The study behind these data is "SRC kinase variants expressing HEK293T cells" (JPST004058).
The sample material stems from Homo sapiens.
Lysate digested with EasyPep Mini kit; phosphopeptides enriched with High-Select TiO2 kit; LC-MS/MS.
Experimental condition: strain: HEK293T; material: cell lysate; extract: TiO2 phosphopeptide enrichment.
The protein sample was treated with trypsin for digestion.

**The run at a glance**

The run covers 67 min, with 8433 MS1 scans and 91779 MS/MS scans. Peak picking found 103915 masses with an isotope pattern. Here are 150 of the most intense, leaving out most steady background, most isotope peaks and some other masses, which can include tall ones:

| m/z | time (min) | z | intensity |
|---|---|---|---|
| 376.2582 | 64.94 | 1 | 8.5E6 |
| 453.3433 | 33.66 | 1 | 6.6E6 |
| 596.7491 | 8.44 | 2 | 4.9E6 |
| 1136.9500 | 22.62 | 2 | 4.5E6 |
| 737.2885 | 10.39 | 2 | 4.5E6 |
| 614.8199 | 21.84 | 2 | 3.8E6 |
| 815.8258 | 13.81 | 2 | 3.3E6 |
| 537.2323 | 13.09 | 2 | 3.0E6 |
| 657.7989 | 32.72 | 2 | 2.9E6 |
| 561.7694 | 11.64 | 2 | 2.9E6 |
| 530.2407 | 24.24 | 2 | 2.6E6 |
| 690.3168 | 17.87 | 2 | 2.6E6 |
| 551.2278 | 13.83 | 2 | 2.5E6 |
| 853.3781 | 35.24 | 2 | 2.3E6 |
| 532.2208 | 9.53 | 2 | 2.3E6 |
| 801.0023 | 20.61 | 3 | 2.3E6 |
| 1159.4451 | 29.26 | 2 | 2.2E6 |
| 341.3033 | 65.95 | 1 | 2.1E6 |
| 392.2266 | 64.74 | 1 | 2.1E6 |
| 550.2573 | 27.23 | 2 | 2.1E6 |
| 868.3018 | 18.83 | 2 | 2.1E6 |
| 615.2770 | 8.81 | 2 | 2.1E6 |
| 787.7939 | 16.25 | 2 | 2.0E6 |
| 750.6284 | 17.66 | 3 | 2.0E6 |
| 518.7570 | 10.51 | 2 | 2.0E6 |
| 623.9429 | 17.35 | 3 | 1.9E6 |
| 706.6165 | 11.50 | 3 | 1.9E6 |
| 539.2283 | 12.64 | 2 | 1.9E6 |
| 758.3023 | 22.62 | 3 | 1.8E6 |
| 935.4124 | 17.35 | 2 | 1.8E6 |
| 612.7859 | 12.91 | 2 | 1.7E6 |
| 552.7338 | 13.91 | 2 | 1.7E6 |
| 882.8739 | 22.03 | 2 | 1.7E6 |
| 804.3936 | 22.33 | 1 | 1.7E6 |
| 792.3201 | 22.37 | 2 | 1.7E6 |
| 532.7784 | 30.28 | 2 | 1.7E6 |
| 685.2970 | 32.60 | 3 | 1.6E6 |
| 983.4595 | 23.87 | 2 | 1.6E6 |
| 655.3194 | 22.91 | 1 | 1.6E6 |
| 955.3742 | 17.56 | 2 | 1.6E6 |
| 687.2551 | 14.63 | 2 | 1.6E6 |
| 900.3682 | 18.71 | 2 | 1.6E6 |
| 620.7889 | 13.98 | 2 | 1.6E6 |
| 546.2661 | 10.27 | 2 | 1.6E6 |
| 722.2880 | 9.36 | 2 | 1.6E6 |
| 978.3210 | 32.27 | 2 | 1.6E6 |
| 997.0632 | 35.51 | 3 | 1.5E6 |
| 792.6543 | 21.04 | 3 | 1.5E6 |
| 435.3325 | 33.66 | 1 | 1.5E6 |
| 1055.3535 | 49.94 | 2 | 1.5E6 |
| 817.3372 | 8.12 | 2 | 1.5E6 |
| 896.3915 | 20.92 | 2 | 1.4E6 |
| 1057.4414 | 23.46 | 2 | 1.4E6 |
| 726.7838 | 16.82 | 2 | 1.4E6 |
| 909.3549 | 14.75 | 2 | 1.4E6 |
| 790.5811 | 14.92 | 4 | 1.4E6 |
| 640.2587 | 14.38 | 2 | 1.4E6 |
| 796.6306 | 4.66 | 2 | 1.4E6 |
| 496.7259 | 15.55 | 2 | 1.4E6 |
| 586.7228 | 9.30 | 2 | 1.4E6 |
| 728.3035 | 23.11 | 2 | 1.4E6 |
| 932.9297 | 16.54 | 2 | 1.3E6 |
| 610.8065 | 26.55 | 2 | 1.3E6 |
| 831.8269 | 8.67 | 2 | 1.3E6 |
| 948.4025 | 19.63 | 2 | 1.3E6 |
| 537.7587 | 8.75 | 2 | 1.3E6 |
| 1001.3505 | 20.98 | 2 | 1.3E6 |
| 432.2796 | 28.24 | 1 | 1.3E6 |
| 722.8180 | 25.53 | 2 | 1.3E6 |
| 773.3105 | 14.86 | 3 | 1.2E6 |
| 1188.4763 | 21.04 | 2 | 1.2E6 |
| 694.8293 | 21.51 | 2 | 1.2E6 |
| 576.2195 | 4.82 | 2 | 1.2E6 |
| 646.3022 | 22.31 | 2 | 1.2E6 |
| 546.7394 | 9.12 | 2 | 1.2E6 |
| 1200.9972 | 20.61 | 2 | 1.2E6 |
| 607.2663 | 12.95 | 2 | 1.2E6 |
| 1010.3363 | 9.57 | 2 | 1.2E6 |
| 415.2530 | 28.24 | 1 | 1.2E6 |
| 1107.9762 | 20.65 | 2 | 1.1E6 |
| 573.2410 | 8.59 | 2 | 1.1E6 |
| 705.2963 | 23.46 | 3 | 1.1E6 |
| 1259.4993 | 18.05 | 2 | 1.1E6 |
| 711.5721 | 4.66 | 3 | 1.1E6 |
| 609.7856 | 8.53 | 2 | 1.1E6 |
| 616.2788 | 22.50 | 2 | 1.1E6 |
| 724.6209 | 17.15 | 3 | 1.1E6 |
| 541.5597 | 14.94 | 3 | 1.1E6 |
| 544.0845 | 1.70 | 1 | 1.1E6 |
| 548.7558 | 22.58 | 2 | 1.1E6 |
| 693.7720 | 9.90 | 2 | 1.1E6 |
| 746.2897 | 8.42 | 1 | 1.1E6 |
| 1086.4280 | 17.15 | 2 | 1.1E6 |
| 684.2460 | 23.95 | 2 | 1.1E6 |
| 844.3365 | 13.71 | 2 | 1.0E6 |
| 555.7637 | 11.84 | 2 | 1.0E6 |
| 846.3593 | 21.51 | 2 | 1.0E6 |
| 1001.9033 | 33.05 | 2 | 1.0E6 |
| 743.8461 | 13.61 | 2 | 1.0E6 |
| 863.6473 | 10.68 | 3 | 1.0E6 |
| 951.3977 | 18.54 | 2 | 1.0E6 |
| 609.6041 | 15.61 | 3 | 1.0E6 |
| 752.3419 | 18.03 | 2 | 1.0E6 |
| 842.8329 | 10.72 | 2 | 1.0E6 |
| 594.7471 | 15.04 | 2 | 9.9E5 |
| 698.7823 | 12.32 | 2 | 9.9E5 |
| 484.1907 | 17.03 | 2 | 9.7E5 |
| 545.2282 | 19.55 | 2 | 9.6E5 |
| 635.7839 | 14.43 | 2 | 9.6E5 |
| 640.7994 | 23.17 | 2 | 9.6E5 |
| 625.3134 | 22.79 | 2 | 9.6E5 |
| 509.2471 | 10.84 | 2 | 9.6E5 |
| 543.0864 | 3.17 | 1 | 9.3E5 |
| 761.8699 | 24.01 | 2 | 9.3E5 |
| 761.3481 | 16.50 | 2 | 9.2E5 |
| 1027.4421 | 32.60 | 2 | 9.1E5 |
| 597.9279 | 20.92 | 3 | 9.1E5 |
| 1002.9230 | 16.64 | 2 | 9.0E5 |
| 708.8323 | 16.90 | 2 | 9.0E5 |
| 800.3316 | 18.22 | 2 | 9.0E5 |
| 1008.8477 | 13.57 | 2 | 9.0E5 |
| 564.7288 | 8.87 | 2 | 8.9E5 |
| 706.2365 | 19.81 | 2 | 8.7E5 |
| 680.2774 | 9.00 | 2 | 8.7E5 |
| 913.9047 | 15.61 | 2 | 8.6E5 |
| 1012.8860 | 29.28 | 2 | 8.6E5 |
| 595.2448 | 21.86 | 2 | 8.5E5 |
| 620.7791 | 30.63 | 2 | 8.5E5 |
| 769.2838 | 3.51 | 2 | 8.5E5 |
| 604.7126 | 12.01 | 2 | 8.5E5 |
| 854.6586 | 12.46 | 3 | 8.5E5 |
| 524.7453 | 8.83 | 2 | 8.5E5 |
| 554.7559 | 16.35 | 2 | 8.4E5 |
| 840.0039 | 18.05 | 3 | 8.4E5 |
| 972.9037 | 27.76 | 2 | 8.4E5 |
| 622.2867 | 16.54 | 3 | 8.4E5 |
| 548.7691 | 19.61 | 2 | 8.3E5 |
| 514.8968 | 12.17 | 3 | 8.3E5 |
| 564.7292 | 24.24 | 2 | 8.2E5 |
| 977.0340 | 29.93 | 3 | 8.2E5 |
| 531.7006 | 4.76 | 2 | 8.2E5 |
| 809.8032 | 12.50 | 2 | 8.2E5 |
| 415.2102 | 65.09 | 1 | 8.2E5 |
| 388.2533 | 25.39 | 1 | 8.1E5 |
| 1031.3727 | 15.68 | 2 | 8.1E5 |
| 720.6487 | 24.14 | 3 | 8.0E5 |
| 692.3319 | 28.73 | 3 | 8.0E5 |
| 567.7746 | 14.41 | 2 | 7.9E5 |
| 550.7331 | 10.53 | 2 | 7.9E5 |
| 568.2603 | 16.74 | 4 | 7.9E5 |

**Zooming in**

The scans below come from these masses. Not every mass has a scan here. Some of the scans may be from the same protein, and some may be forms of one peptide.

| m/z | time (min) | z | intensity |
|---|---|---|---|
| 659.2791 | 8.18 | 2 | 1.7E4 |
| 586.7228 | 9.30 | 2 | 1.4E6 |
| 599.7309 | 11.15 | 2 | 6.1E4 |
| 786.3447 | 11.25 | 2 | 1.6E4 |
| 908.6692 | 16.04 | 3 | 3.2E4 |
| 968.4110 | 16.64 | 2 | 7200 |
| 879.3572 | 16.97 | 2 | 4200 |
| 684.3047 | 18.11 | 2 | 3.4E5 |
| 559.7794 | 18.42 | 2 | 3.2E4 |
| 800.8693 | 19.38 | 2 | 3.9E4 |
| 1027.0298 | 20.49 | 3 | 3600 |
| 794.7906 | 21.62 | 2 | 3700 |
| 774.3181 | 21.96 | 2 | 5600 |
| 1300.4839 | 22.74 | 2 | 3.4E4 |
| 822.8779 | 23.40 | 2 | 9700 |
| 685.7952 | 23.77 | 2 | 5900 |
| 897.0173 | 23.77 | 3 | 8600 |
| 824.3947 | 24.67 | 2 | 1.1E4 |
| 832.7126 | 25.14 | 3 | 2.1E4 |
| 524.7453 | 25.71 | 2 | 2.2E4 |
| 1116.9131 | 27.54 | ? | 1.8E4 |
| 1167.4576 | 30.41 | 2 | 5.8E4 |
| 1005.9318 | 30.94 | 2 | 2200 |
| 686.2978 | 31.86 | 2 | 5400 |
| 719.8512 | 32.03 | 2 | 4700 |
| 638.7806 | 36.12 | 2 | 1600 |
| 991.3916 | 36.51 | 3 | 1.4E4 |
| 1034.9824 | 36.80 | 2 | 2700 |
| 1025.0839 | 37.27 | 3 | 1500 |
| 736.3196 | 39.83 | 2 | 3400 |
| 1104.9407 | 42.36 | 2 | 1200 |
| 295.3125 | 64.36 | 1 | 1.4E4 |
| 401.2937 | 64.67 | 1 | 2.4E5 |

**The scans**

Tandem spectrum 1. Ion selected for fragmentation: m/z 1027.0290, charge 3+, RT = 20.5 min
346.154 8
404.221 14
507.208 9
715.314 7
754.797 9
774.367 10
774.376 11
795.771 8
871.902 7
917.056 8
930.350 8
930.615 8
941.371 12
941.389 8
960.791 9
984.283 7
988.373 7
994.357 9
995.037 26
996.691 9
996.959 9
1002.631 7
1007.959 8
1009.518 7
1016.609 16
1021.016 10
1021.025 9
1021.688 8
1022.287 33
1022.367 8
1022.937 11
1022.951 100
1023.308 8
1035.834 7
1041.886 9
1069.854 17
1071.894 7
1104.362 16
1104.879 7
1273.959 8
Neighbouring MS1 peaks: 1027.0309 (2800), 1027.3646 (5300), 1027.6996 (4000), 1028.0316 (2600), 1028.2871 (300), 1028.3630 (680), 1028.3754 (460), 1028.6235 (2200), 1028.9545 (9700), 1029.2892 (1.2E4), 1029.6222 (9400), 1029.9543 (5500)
Assigned peaks: 404.221: y3 | 774.376: y7 | 795.771: b14-H2O++ | 941.371: y8 | 960.791: b16-H2O++ | 994.357: p-H3PO4+++ | 1021.025: p-H2O+++ | 1069.854: b18++ | 1104.362: b19-H3PO4++
Top candidate: HDYDDSSEEQSAEDSY(ph)EAS(ph)PGSETQR, very low; else HDYDDS(ph)SEEQSAEDSYEAS(ph)PGSETQR, very low; else HDYDDSS(ph)EEQSAEDSYEAS(ph)PGSETQR, very low; else HDYDDSSEEQS(ph)AEDSYEAS(ph)PGSETQR, very low
The doubt is over which residue is modified.
Protein: RNA-binding protein 10 (RBM10, P98175), if the peptide is right

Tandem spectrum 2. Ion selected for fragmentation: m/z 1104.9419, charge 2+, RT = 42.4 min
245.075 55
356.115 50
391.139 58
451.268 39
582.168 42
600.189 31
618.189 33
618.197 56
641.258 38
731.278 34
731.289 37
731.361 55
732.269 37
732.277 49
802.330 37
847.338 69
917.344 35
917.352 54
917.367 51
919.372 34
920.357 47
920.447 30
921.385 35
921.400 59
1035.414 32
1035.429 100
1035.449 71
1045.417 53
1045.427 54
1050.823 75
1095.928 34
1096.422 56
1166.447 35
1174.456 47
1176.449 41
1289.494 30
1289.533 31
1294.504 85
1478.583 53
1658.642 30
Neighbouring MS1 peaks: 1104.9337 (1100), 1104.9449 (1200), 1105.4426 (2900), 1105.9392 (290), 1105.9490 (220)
Assigned peaks: 245.075: b2 | 451.268: y3 | 600.189: b5-H2O | 618.189: b5 | 731.278: b6 | 731.289: y10-NH3++ | 917.352: b7 | 1035.414: y7 | 1045.417: b8 | 1095.928: p-H2O++ | 1096.422: p-NH3++ | 1174.456: b9 | 1289.494: b10 | 1478.583: y10
Top candidate: DEDEELWQEDPY(ph)EYIR, fairly high
Protein: Importin-8 (IPO8, O15397)

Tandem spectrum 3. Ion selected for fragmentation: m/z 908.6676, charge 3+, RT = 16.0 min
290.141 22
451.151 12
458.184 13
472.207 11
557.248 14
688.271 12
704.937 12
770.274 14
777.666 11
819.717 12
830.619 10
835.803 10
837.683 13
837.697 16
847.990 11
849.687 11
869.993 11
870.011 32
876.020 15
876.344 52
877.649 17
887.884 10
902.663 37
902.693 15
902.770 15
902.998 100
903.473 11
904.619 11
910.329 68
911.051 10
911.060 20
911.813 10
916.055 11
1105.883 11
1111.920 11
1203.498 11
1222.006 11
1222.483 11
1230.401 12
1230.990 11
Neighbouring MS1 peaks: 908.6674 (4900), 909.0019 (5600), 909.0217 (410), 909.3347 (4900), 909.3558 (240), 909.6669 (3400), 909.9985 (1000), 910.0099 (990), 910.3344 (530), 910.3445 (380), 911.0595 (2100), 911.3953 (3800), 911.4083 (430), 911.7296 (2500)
Assigned peaks: 290.141: y2 | 458.184: b5 | 835.803: y13++ | 876.020: p-H3PO4+++ | 902.663: p-H2O+++ | 902.998: p-NH3+++
Top candidate: EGEAAGGDHETESTS(ph)DKET(ph)DIDDR, very low; else EGEAAGGDHETES(ph)TSDKET(ph)DIDDR, very low; else EGEAAGGDHETES(ph)TS(ph)DKETDIDDR, very low
The doubt is over which residue is modified.
Protein: Phosphatidate cytidylyltransferase 1 (CDS1, Q92903), if the peptide is right

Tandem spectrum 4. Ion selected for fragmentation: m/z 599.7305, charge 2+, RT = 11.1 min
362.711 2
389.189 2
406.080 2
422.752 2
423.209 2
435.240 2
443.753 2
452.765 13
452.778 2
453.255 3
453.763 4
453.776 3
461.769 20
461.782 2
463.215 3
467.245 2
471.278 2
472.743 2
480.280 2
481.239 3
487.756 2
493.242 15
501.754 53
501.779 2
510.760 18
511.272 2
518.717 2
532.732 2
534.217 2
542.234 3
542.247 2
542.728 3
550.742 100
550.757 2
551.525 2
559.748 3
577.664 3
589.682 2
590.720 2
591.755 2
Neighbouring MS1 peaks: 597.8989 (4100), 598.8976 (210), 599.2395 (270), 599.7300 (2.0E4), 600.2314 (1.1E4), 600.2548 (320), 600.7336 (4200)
Assigned peaks: 389.189: y6-H3PO4++ | 467.245: y7-H3PO4++ | 550.742: p-H3PO4++ | 590.720: p-H2O++
Top candidate: S(ph)RS(ph)IS(ph)RPR, fairly high
Protein: Serine/arginine-rich splicing factor 7 (SRSF7, Q16629)

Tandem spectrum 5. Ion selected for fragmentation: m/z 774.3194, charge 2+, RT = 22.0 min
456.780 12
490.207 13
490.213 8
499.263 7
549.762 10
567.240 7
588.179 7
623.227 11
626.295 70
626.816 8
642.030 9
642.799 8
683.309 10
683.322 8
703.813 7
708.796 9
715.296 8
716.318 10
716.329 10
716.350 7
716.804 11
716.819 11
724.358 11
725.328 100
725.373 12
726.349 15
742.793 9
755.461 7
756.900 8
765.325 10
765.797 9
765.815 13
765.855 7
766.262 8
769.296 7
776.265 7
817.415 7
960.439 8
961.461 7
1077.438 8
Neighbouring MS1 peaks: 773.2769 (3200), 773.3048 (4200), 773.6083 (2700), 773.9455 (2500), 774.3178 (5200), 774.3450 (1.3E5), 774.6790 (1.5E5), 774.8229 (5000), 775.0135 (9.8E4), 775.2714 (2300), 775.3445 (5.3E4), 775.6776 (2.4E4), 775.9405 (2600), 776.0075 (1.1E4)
Assigned peaks: 490.207: b5-H3PO4 | 588.179: b5 | 626.295: y12++ | 716.804: y13++ | 725.328: p-H3PO4++ | 765.325: p-H2O++ | 765.797: p-NH3++ | 960.439: y9 | 1077.438: b11-H3PO4
Top candidate: DT(ph)PGHGSGWAETPR, fairly high
Protein: Splicing factor 3B subunit 1 (SF3B1, O75533)

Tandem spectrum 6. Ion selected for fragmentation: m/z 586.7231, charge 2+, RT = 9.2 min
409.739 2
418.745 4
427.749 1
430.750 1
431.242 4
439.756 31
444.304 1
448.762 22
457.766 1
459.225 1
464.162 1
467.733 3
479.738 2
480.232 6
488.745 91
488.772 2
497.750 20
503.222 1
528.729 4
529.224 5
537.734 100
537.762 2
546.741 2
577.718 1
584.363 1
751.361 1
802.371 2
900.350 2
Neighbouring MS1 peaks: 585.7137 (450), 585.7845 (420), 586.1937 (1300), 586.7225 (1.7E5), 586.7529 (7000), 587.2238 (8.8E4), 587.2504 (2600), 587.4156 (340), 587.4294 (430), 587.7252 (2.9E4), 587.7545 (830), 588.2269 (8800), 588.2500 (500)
Assigned peaks: 444.304: y3 | 464.162: b4-H3PO4 | 503.222: y7++ | 537.734: p-H3PO4++ | 577.718: p-H2O++ | 584.363: y5-H3PO4 | 751.361: y6-H3PO4 | 900.350: b7-H3PO4
Top candidate: S(ph)RS(ph)AS(ph)LRR, high
Protein: Serine/arginine-rich splicing factor 7 (SRSF7, Q16629)

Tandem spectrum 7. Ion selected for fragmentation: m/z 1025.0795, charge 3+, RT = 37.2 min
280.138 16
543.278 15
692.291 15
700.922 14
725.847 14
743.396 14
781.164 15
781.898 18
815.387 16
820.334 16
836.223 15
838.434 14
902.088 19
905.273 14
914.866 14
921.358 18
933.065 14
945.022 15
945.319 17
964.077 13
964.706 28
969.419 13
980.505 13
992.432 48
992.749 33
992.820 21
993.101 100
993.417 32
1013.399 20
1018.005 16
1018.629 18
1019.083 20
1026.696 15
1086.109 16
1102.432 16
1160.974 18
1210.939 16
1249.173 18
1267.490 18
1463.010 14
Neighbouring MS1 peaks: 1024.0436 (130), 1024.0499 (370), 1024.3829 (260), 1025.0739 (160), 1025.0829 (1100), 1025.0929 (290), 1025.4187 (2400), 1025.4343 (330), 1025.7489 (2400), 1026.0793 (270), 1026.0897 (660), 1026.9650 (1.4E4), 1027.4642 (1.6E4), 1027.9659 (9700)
Assigned peaks: 543.278: b6 | 743.396: b8 | 781.898: b15++ | 820.334: y6 | 838.434: b16++ | 992.432: p-H3PO4+++ | 1019.083: p-H2O+++
Top candidate: ALEAASLSQHPPSLC(cam)IS(ph)DS(ph)EEEEEER, very low; else ALEAASLS(ph)QHPPSLC(cam)IS(ph)DSEEEEEER, very low; else ALEAASLS(ph)QHPPSLC(cam)ISDS(ph)EEEEEER, very low; else ALEAASLSQHPPS(ph)LC(cam)IS(ph)DSEEEEEER, very low
The doubt is over which residue is modified.
Protein: Ribosomal RNA-processing protein 8 (RRP8, O43159), if the peptide is right

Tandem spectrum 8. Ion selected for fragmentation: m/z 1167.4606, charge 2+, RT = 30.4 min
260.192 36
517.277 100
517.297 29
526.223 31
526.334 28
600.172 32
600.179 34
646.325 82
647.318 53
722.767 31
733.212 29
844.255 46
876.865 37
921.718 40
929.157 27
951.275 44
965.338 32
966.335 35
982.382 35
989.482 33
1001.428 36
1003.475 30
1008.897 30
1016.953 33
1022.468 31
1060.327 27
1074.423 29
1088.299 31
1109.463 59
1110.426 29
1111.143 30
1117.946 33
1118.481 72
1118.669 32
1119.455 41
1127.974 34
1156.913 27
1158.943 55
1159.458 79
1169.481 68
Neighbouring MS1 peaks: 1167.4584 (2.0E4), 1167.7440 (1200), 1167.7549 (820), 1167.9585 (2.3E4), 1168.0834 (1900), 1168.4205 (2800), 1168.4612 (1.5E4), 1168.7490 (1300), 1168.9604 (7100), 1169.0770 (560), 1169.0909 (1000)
Assigned peaks: no ion series assigned
Top candidate: none found

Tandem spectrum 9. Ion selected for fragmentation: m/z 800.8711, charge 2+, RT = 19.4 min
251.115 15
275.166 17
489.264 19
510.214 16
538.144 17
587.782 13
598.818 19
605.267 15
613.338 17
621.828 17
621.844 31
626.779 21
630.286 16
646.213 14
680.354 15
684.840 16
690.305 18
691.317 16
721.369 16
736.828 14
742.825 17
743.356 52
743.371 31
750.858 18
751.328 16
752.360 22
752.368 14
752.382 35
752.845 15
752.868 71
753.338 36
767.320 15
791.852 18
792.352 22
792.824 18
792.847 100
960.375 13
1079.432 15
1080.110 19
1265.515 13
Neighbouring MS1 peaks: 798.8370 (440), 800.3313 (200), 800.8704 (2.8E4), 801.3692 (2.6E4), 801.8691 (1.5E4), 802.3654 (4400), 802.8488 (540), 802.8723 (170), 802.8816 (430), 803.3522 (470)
Assigned peaks: no ion series assigned
Top candidate: unknown

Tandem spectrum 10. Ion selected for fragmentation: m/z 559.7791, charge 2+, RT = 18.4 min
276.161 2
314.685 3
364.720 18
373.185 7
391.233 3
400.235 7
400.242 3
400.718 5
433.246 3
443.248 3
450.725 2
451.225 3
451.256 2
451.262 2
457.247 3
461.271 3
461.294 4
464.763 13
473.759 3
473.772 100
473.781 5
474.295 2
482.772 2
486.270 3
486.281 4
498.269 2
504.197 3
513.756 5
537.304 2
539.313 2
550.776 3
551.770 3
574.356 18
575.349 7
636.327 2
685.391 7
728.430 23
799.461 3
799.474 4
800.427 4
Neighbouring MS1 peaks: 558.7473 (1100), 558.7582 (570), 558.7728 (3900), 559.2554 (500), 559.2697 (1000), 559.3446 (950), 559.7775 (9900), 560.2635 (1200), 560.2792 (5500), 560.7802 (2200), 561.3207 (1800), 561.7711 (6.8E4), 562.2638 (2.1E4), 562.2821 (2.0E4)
Assigned peaks: 451.225: y4-NH3 | 550.776: p-H2O++
Top candidate: M(ox)HPTPASHPK, low
Protein: Synergin gamma (SYNRG, Q9UMZ2), if the peptide is right

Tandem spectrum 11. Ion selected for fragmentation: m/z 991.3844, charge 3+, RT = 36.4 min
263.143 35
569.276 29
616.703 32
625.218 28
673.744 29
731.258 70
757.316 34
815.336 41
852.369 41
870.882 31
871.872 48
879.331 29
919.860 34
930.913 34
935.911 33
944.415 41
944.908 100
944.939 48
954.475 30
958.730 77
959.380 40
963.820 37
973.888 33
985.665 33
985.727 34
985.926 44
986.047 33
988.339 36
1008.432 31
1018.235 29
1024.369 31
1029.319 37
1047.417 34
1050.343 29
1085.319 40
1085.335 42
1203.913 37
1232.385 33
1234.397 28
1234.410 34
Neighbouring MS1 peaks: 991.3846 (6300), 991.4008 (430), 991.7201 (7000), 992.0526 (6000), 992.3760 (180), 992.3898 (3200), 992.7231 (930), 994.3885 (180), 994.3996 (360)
Assigned peaks: no ion series assigned
Top candidate: no confident match

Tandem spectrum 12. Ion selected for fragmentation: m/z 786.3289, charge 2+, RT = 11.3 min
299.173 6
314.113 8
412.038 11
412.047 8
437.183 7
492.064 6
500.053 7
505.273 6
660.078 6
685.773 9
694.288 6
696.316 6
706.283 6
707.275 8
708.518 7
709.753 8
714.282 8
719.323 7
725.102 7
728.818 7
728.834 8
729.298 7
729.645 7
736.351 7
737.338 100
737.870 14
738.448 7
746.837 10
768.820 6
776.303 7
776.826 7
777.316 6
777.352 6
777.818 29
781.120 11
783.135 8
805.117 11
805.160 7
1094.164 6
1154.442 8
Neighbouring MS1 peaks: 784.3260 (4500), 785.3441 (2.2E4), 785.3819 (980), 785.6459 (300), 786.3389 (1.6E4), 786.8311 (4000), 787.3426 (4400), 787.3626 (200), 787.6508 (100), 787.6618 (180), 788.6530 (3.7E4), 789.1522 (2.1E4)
Assigned peaks: 299.173: b3 | 729.298: y12++ | 737.338: p-H3PO4++ | 777.316: p-H2O++ | 777.818: p-NH3++ | 1154.442: b10
Top candidate: NALSSENS(ph)RDENR, low; else NALS(ph)SENSRDENR, very low; else NALSS(ph)ENSRDENR, very low
The doubt is over which residue is modified.
Protein: a variant or close relative of Oxysterol-binding protein-related protein 3 (OSBPL3, Q9H4L5)

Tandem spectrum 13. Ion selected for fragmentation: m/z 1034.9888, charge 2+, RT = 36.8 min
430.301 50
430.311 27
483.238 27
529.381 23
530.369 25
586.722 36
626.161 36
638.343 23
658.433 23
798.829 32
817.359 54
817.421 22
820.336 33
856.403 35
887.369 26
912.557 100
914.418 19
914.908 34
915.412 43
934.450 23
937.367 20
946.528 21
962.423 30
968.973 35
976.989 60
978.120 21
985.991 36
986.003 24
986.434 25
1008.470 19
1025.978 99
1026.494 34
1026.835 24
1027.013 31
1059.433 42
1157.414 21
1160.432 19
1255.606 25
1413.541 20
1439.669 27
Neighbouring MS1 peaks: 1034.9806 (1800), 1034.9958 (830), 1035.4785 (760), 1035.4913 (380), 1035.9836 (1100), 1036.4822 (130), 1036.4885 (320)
Assigned peaks: 430.301: y4 | 529.381: y5 | 912.557: y9 | 914.418: y17++ | 985.991: p-H3PO4++ | 1025.978: p-H2O++ | 1059.433: b10-H3PO4 | 1157.414: b10 | 1439.669: y14
Top candidate: QLMEQDAS(ph)SSPSAQVIGLK, low; else QLMEQDASSS(ph)PSAQVIGLK, very low; else QLMEQDASS(ph)SPSAQVIGLK, very low
The doubt is over which residue is modified.
Protein: Oxysterol-binding protein-related protein 3 (OSBPL3, Q9H4L5)

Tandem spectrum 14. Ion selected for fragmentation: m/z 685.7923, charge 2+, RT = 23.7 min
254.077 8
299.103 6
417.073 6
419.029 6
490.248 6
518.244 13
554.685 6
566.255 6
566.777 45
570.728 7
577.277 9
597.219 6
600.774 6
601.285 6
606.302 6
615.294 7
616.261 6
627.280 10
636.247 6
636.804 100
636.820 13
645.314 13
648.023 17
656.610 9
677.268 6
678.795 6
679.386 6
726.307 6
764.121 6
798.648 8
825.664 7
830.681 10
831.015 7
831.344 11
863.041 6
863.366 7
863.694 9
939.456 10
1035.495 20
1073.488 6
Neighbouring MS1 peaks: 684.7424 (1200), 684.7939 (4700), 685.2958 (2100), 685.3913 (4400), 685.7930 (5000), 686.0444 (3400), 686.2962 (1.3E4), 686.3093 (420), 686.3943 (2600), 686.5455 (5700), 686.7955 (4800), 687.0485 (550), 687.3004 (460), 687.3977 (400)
Assigned peaks: 490.248: y4 | 566.777: y10++ | 577.277: y5 | 601.285: y11-H3PO4++ | 636.804: p-H3PO4++ | 1035.495: y9
Top candidate: AS(ph)PPPTYSPSMR, fairly high
Protein: Protein tweety homolog 2 (TTYH2, Q9BSA4)

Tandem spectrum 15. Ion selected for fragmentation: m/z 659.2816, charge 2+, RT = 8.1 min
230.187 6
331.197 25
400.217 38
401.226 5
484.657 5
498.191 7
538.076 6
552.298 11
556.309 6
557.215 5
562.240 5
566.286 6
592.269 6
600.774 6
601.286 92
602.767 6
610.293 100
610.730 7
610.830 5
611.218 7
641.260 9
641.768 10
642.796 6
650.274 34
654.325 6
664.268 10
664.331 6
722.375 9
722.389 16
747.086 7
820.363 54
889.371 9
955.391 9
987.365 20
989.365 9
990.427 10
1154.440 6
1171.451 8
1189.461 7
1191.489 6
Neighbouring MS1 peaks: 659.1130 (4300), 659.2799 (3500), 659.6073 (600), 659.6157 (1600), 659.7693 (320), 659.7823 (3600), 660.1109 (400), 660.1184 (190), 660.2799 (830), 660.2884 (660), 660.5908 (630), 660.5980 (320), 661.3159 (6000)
Assigned peaks: 331.197: y3 | 400.217: b4-H3PO4 | 498.191: b4 | 556.309: y5 | 610.293: p-H3PO4++ | 650.274: p-H2O++ | 664.268: b6-H3PO4 | 722.389: y7-H3PO4 | 820.363: y7 | 889.371: b8-H3PO4 | 987.365: b8 | 990.427: y9-H3PO4 | 1171.451: b10 | 1189.461: y10
Top candidate: KTST(ph)PS(ph)PQPSK, medium; else KTS(ph)TPS(ph)PQPSK, very low; else KT(ph)STPS(ph)PQPSK, very low
The doubt is over which residue is modified.
Protein: Structural maintenance of chromosomes protein 5 (SMC5, Q8IY18)

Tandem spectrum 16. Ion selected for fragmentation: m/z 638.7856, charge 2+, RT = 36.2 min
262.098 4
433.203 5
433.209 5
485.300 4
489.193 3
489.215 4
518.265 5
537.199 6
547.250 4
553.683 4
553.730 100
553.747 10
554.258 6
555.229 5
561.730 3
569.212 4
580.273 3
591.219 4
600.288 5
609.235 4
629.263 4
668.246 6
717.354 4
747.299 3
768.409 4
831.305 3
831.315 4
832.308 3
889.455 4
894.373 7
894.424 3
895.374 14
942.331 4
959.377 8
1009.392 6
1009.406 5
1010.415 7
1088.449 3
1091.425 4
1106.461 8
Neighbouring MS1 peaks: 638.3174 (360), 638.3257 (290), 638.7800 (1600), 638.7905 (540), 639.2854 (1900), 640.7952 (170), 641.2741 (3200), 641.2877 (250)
Assigned peaks: 489.193: internal PDFE | 553.730: y8++ | 747.299: y5 | 894.373: y6 | 1009.406: y7 | 1010.415: y7 M+1 | 1088.449: y8-H2O | 1106.461: y8
Top candidate: AVPDFEY(ph)SIR, fairly high
Protein: Kelch-like protein 8 (KLHL8, Q9P2G9)

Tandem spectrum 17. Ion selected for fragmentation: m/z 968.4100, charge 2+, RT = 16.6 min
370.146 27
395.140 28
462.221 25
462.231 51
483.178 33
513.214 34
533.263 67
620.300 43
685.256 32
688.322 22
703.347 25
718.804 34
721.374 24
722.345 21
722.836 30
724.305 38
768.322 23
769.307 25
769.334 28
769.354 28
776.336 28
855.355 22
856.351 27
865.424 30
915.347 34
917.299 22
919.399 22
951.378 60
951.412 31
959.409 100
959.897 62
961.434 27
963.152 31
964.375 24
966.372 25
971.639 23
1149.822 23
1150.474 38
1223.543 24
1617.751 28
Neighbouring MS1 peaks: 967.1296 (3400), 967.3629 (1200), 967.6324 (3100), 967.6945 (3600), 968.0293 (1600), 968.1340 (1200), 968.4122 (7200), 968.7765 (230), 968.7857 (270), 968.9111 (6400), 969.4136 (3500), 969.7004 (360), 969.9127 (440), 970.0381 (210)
Assigned peaks: 462.231: y4 | 483.178: b5-NH3 | 533.263: y5 | 620.300: y6 | 718.804: y13++ | 768.322: b8-H2O | 769.307: b8-NH3 | 855.355: b9-H2O | 856.351: b9-NH3 | 959.409: p-H2O++ | 959.897: p-NH3++ | 964.375: y8 | 1150.474: y10
Top candidate: QQEGGSQASVYT(ph)SATEGR, medium; else QQEGGSQASVY(ph)TSATEGR, very low
The doubt is over which residue is modified.
Protein: Activating molecule in BECN1-regulated autophagy protein 1 (AMBRA1, Q9C0C7)

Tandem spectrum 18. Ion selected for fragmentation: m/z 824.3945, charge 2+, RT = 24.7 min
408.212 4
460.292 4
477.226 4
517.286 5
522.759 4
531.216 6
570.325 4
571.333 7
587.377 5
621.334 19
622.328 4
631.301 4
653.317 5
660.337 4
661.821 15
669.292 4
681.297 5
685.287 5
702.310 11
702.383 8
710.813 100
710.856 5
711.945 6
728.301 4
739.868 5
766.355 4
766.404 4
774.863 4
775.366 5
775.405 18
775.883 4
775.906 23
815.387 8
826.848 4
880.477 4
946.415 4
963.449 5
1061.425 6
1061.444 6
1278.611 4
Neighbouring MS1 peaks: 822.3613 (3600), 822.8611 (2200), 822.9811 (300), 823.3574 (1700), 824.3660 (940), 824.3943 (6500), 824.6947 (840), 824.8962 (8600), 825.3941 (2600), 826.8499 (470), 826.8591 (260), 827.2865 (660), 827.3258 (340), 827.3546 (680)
Assigned peaks: 531.216: y9++ | 570.325: b5-NH3 | 621.334: y5 | 661.821: y12-H3PO4++ | 702.310: y12-NH3++ | 702.383: b6 | 710.813: y12++ | 766.355: y13-NH3++ | 774.863: y13++ | 775.366: y13++ M+1 | 775.405: p-H3PO4++ | 775.906: p-H3PO4++ M+1 | 815.387: p-H2O++ | 946.415: y8 | 963.449: y9-H3PO4 | 1061.425: y9
Top candidate: VKPYVN(deam)GTS(ph)PVYSR, low
Protein: Inhibitor of Bruton tyrosine kinase (IBTK, Q9P2D0), if the peptide is right

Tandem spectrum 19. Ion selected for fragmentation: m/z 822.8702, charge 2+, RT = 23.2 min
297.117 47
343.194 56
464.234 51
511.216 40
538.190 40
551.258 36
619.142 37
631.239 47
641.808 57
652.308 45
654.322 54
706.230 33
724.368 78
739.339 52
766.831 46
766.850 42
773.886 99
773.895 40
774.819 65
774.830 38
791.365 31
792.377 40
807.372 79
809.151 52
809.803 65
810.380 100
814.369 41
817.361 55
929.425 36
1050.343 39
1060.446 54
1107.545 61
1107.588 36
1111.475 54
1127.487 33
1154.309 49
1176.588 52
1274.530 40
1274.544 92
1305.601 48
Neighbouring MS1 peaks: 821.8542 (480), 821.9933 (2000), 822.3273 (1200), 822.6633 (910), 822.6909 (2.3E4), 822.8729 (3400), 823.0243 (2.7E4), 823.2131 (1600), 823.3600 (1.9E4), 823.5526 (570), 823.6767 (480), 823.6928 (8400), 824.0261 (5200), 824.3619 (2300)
Assigned peaks: 464.234: y4 | 538.190: b5 | 551.258: y5 | 652.308: y6 | 739.339: y7 | 773.886: p-H3PO4++ | 792.377: y8-H2O | 810.380: y8 | 814.369: p-NH3++ | 817.361: b8-H2O | 1107.545: y11 | 1176.588: y12-H3PO4 | 1274.544: y12 | 1305.601: y13-H3PO4
Top candidate: LGAES(ph)PSIASTSSTEK, high
Protein: Plakophilin-4 (PKP4, Q99569)

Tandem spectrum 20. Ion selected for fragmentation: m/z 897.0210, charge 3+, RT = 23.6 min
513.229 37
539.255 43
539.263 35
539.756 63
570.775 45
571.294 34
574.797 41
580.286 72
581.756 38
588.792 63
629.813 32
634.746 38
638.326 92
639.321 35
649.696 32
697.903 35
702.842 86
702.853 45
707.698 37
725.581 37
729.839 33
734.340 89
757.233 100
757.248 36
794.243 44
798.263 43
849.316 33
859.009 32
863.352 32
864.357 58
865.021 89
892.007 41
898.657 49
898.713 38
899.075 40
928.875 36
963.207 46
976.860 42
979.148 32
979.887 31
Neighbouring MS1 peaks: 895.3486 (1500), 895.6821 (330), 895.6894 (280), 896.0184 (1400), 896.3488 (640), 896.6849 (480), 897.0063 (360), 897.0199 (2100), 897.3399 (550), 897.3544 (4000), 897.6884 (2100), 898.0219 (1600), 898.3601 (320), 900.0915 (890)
Assigned peaks: 539.255: b9++ | 588.792: b10++ | 629.813: b11-NH3++ | 638.326: b11++ | 702.842: b12++ | 707.698: y11++ | 757.233: y12++ | 798.263: y13-NH3++ | 864.357: p-H3PO4+++
Top candidate: RNNVTNYNTVVETNS(ph)DS(ph)DDEDK, very low; else RNNVTNYNTVVET(ph)NS(ph)DSDDEDK, very low; else RNNVTNYNTVVET(ph)NSDS(ph)DDEDK, very low
The doubt is over which residue is modified.
Protein: Zinc finger E-box-binding homeobox 1 (ZEB1, P37275), if the peptide is right

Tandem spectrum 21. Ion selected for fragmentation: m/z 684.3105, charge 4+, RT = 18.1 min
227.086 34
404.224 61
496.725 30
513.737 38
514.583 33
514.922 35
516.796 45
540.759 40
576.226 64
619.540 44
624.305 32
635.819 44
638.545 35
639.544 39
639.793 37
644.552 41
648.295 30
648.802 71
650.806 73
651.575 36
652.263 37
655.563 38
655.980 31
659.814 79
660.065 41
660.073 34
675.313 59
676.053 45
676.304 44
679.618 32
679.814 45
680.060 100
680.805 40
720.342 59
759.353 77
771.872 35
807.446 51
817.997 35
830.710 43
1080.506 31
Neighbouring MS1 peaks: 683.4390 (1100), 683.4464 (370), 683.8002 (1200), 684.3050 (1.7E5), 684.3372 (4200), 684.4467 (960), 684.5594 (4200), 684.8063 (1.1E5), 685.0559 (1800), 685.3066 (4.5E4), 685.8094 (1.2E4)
Assigned peaks: 404.224: y7++ | 513.737: b10++ | 514.583: y14+++ | 514.922: y14+++ M+1 | 516.796: y9++ | 576.226: b6 | 648.295: y23++++ | 650.806: y11++ | 659.814: p-H3PO4++++ | 660.065: p-H3PO4++++ M+1 | 679.814: p-H2O++++ | 680.060: p-NH3++++ | 720.342: y19+++ | 807.446: y7
Top candidate: GSTTNDPPKQS(ph)PGSTS(ph)PKPPHTLSR, very low; else GSTTNDPPKQS(ph)PGS(ph)TSPKPPHTLSR, very low; else GSTTNDPPKQS(ph)PGST(ph)SPKPPHTLSR, very low
The doubt is over which residue is modified.
Protein: Ribosomal RNA-processing protein 8 (RRP8, O43159), if the peptide is right

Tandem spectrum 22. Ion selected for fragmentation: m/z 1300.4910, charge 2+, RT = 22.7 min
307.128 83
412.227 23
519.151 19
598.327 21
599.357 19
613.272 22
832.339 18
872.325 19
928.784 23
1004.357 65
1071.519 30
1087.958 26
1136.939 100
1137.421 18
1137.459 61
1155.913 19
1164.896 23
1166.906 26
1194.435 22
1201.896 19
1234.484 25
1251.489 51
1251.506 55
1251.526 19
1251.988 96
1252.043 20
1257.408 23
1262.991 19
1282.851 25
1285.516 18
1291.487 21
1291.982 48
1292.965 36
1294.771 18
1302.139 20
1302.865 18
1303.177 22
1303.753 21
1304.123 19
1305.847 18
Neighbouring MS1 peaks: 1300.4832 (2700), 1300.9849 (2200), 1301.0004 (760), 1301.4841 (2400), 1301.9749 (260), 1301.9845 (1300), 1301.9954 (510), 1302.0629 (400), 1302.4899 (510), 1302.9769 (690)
Assigned peaks: 412.227: y3 | 598.327: y5 | 872.325: b7-NH3 | 1004.357: b8 | 1251.489: p-H3PO4++ | 1251.988: p-H3PO4++ M+1 | 1291.487: p-H2O++ | 1291.982: p-NH3++
Top candidate: LQNC(cam)EDEDS(ph)DEDDELDSVQHK, very low; else LQNC(cam)EDEDSDEDDELDS(ph)VQHK, very low
The doubt is over which residue is modified.
Protein: Striatin-4 (STRN4, Q9NRL3), if the peptide is right

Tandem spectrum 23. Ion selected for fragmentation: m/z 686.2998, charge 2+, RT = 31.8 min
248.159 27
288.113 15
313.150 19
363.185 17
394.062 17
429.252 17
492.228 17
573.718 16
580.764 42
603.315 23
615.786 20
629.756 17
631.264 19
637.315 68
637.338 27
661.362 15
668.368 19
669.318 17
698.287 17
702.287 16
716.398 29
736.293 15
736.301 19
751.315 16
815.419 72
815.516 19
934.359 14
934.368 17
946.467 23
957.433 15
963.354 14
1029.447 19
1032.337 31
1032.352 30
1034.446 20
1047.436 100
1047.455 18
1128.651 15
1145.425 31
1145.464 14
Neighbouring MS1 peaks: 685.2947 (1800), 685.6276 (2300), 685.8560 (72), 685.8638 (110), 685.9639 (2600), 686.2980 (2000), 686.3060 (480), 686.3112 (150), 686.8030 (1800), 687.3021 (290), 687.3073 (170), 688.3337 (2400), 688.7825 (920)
Assigned peaks: 248.159: y2 | 363.185: y3 | 492.228: y4 | 580.764: y10-H3PO4++ | 629.756: y10++ | 637.315: p-H3PO4++ | 736.301: y6 | 751.315: b6 | 934.359: y8-H3PO4 | 1032.337: y8 | 1047.455: y9-H3PO4 | 1145.425: y9
Top candidate: LLLS(ph)EDEEDTK, high
Protein: Eukaryotic translation initiation factor 3 subunit C-like protein (EIF3CL, B5ME19) (or a close relative)

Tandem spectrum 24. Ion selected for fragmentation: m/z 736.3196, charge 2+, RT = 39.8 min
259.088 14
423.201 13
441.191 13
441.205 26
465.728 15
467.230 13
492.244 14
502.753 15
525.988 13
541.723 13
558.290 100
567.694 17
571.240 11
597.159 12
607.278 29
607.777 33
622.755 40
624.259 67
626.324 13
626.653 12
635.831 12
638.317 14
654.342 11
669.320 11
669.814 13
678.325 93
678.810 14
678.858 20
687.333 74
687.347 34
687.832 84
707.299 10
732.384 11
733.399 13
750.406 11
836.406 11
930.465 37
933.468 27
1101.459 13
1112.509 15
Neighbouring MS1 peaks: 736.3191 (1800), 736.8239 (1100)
Assigned peaks: 259.088: b2 | 441.191: b4-H3PO4 | 467.230: y8++ | 541.723: y9-H2O++ | 558.290: y10-H3PO4++ | 607.278: y10++ | 607.777: y10++ M+1 | 624.259: y5 | 687.333: p-H3PO4++ | 687.832: p-H3PO4++ M+1 | 750.406: b7-H3PO4 | 836.406: y7 | 933.468: y8 | 1112.509: b10-H3PO4
Top candidate: EELS(ph)PVLC(cam)MASR, fairly high
Protein: Zinc finger protein PLAGL2 (PLAGL2, Q9UPG8)

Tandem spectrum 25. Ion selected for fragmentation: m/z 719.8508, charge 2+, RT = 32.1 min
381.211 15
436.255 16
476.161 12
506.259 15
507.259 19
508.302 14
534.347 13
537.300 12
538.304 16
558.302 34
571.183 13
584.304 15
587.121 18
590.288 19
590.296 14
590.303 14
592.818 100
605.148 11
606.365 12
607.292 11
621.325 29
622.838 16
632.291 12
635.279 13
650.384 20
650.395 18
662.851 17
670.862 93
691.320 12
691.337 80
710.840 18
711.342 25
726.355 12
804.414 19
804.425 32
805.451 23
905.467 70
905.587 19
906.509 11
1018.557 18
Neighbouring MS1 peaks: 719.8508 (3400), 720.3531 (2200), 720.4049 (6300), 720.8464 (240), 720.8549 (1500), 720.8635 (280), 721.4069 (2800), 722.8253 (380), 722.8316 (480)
Assigned peaks: 436.255: b5-H3PO4 | 537.300: b6-H3PO4 | 558.302: y10++ | 590.288: y5 | 592.818: y11-H3PO4++ | 621.325: y12-H3PO4++ | 635.279: b6 | 650.384: b7-H3PO4 | 670.862: p-H3PO4++ | 691.337: y6 | 710.840: p-H2O++ | 711.342: p-NH3++ | 804.425: y7 | 905.467: y8 | 1018.557: y9
Top candidate: VGS(ph)PLTLTDAQTR, high
Protein: Plakophilin-4 (PKP4, Q99569)

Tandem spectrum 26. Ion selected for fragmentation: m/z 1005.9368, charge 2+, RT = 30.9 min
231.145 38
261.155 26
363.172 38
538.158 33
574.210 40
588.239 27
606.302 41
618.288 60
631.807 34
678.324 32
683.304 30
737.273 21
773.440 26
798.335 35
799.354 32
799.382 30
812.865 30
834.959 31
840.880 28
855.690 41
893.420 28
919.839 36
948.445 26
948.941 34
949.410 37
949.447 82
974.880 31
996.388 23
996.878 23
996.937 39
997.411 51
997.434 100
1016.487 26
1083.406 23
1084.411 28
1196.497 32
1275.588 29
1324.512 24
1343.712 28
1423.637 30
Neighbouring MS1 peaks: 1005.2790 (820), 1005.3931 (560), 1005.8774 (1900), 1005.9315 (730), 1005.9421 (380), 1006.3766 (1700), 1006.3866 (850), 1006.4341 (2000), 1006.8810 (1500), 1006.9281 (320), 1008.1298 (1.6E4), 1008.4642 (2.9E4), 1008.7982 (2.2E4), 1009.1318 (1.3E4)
Assigned peaks: 261.155: y2 | 588.239: b6 | 618.288: y5 | 683.304: b7-H2O | 798.335: b8-NH3 | 812.865: y14++ | 996.388: y8 | 996.937: p-H2O++ | 997.411: p-NH3++ | 1083.406: y9 | 1084.411: y9 M+1 | 1196.497: y10 | 1423.637: y12
Top candidate: NGNTNSLNLSS(ph)PNPMENK, fairly high
Protein: Trinucleotide repeat-containing gene 6B protein (TNRC6B, Q9UPQ9)

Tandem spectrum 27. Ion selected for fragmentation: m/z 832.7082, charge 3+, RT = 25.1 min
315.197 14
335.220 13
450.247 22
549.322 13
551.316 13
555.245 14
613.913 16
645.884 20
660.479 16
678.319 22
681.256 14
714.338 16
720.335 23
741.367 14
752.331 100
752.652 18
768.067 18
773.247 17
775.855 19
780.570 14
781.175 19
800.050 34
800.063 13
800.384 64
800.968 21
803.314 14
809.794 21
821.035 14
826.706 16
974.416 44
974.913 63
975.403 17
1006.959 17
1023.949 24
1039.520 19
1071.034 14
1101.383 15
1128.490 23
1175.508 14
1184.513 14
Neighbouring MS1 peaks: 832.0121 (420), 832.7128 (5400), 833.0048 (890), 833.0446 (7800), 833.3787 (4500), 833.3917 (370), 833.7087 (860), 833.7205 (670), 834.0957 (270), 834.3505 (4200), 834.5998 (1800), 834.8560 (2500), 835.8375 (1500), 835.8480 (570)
Assigned peaks: 450.247: b4 | 549.322: b5 | 555.245: y4 | 752.331: y20+++ | 800.050: p-H3PO4+++ | 800.384: p-H3PO4+++ M+1 | 826.706: p-H2O+++ | 974.416: y17++ | 974.913: y17++ M+1 | 1023.949: y18++ | 1175.508: b21++
Top candidate: LQHAVPADDGTTRS(ph)PSIDS(ph)IQK, very low; else LQHAVPADDGTTRS(ph)PS(ph)IDSIQK, very low; else LQHAVPADDGTTRSPS(ph)IDS(ph)IQK, very low
The doubt is over which residue is modified.
Protein: Plakophilin-4 (PKP4, Q99569), if the peptide is right

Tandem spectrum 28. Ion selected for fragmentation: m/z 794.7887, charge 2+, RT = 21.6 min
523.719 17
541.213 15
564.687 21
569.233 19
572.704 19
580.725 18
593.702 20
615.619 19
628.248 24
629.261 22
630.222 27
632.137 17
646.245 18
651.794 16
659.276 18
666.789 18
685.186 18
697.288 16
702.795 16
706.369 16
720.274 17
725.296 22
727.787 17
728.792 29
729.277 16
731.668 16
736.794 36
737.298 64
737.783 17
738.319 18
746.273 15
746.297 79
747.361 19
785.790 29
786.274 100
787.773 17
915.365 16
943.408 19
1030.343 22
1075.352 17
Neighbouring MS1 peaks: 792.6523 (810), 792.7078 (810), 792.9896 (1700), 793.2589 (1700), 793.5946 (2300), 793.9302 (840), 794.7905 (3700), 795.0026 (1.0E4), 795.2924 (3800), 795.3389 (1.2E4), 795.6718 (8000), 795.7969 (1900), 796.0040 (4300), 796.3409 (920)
Assigned peaks: 523.719: y9-H3PO4++ | 541.213: b5-H2O | 572.704: y9++ | 580.725: y10-H3PO4++ | 628.248: b6-H3PO4 | 629.261: y5 | 785.790: p-H2O++ | 786.274: p-NH3++ | 1030.343: y8 | 1075.352: b9
Top candidate: SGWNNS(ph)SFDDDHK, medium; else SGWNNSS(ph)FDDDHK, very low
The doubt is over which residue is modified.
Protein: Plakophilin-4 (PKP4, Q99569)

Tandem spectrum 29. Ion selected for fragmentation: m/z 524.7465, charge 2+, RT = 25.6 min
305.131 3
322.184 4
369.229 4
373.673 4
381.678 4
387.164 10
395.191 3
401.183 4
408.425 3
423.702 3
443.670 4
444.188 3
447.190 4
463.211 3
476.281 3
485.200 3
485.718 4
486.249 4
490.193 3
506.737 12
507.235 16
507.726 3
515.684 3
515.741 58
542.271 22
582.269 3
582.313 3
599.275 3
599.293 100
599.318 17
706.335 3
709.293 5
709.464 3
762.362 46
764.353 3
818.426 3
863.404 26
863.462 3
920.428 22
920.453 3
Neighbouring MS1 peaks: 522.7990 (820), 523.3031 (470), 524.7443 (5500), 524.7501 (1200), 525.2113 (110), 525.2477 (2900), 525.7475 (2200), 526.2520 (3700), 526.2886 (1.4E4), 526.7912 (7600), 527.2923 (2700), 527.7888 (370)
Assigned peaks: 322.184: y2 | 381.678: y6++ | 490.193: b5-NH3 | 515.741: p-H2O++ | 542.271: y4 | 582.269: y5-NH3 | 599.293: y5 | 709.293: b7-H2O | 762.362: y6 | 863.404: y7 | 920.428: y8
Top candidate: QGTYGGYFR, high
Protein: Eukaryotic translation initiation factor 3 subunit C-like protein (EIF3CL, B5ME19) (or a close relative)

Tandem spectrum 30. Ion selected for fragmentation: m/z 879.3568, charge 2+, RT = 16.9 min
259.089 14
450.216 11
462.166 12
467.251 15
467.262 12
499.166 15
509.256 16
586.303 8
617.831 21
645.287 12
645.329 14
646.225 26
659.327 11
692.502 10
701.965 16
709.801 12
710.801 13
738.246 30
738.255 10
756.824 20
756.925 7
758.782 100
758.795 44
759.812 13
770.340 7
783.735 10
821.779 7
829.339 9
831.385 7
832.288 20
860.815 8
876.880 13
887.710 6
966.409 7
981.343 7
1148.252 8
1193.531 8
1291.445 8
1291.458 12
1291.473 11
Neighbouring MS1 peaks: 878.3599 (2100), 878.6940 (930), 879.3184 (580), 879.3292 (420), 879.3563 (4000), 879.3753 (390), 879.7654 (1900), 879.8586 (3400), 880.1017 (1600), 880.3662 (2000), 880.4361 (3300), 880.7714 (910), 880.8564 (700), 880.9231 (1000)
Assigned peaks: 467.262: b4 | 646.225: y11++ | 709.801: y13-H3PO4++ | 738.246: y6 | 758.782: y13++ | 1291.445: y11
Top candidate: IQPQPPDEDGDHS(ph)DK, low
Protein: Uncharacterized protein KIAA1143 (KIAA1143, Q96AT1), if the peptide is right

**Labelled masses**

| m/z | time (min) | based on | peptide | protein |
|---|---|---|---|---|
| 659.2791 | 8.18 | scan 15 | KTST(ph)PS(ph)PQPSK (site uncertain) | SMC5 |
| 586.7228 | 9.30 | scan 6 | S(ph)RS(ph)AS(ph)LRR | SRSF7 |
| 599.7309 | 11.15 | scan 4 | S(ph)RS(ph)IS(ph)RPR | SRSF7 |
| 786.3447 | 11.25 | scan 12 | NALSSENS(ph)RDENR (site uncertain) | a variant or close relative of OSBPL3 |
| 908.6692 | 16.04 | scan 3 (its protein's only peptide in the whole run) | EGEAAGGDHETESTS(ph)DKET(ph)DIDDR (only a guess) | CDS1, if the peptide is right (rests on one peptide) |
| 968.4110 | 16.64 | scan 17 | QQEGGSQASVYT(ph)SATEGR (site uncertain) | AMBRA1 |
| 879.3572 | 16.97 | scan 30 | IQPQPPDEDGDHS(ph)DK (uncertain) | KIAA1143, if the peptide is right |
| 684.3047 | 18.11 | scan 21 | GSTTNDPPKQS(ph)PGSTS(ph)PKPPHTLSR (only a guess) | RRP8, if the peptide is right |
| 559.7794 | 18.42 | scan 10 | M(ox)HPTPASHPK (only a guess) | SYNRG, if the peptide is right |
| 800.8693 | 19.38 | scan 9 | unknown | - |
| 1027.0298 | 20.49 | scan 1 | HDYDDSSEEQSAEDSY(ph)EAS(ph)PGSETQR (only a guess) | RBM10, if the peptide is right |
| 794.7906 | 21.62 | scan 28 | SGWNNS(ph)SFDDDHK (site uncertain) | PKP4 |
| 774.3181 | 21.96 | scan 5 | DT(ph)PGHGSGWAETPR | SF3B1 |
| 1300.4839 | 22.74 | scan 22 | LQNC(cam)EDEDS(ph)DEDDELDSVQHK (only a guess) | STRN4, if the peptide is right |
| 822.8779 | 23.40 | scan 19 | LGAES(ph)PSIASTSSTEK | PKP4 |
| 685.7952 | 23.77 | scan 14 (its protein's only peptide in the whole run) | AS(ph)PPPTYSPSMR | TTYH2 (rests on one peptide) |
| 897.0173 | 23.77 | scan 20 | RNNVTNYNTVVETNS(ph)DS(ph)DDEDK (only a guess) | ZEB1, if the peptide is right |
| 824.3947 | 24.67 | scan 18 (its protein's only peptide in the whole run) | VKPYVN(deam)GTS(ph)PVYSR (uncertain) | IBTK, if the peptide is right (rests on one peptide) |
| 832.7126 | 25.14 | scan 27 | LQHAVPADDGTTRS(ph)PSIDS(ph)IQK (only a guess) | PKP4, if the peptide is right |
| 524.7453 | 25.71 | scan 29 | QGTYGGYFR | EIF3CL (or a close relative) |
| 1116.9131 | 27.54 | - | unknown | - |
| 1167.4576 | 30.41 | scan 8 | unknown | - |
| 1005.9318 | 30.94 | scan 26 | NGNTNSLNLSS(ph)PNPMENK | TNRC6B |
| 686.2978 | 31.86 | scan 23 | LLLS(ph)EDEEDTK | EIF3CL (or a close relative) |
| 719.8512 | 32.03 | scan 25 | VGS(ph)PLTLTDAQTR | PKP4 |
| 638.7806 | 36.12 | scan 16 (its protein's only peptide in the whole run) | AVPDFEY(ph)SIR | KLHL8 (rests on one peptide) |
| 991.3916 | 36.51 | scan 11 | unknown | - |
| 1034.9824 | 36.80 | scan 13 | QLMEQDAS(ph)SSPSAQVIGLK (site uncertain) | OSBPL3 |
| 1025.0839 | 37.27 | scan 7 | ALEAASLSQHPPSLC(cam)IS(ph)DS(ph)EEEEEER (only a guess) | RRP8, if the peptide is right |
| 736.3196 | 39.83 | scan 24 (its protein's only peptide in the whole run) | EELS(ph)PVLC(cam)MASR | PLAGL2 (rests on one peptide) |
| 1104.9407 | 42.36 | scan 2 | DEDEELWQEDPY(ph)EYIR | IPO8 |
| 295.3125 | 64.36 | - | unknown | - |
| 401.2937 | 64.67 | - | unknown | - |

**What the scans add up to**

- Scans 4 and 6: 2 peptides of Serine/arginine-rich splicing factor 7 (SRSF7, Q16629). These scans cover residues 171-178 and 200-207 of its 238 residues.
- Scans 12 and 13: 2 peptides of Oxysterol-binding protein-related protein 3 (OSBPL3, Q9H4L5) or of its close relatives.
- Scans 19, 25 and 28: 3 peptides of Plakophilin-4 (PKP4, Q99569). These scans cover residues 71-86, 312-324 and 669-681 of its 1192 residues. Scan 27 may belong here too.
- Scans 23 and 29: 2 peptides of Eukaryotic translation initiation factor 3 subunit C-like protein (EIF3CL, B5ME19). These scans cover residues 36-46 and 879-887 of its 914 residues. Each could also come from a close relative.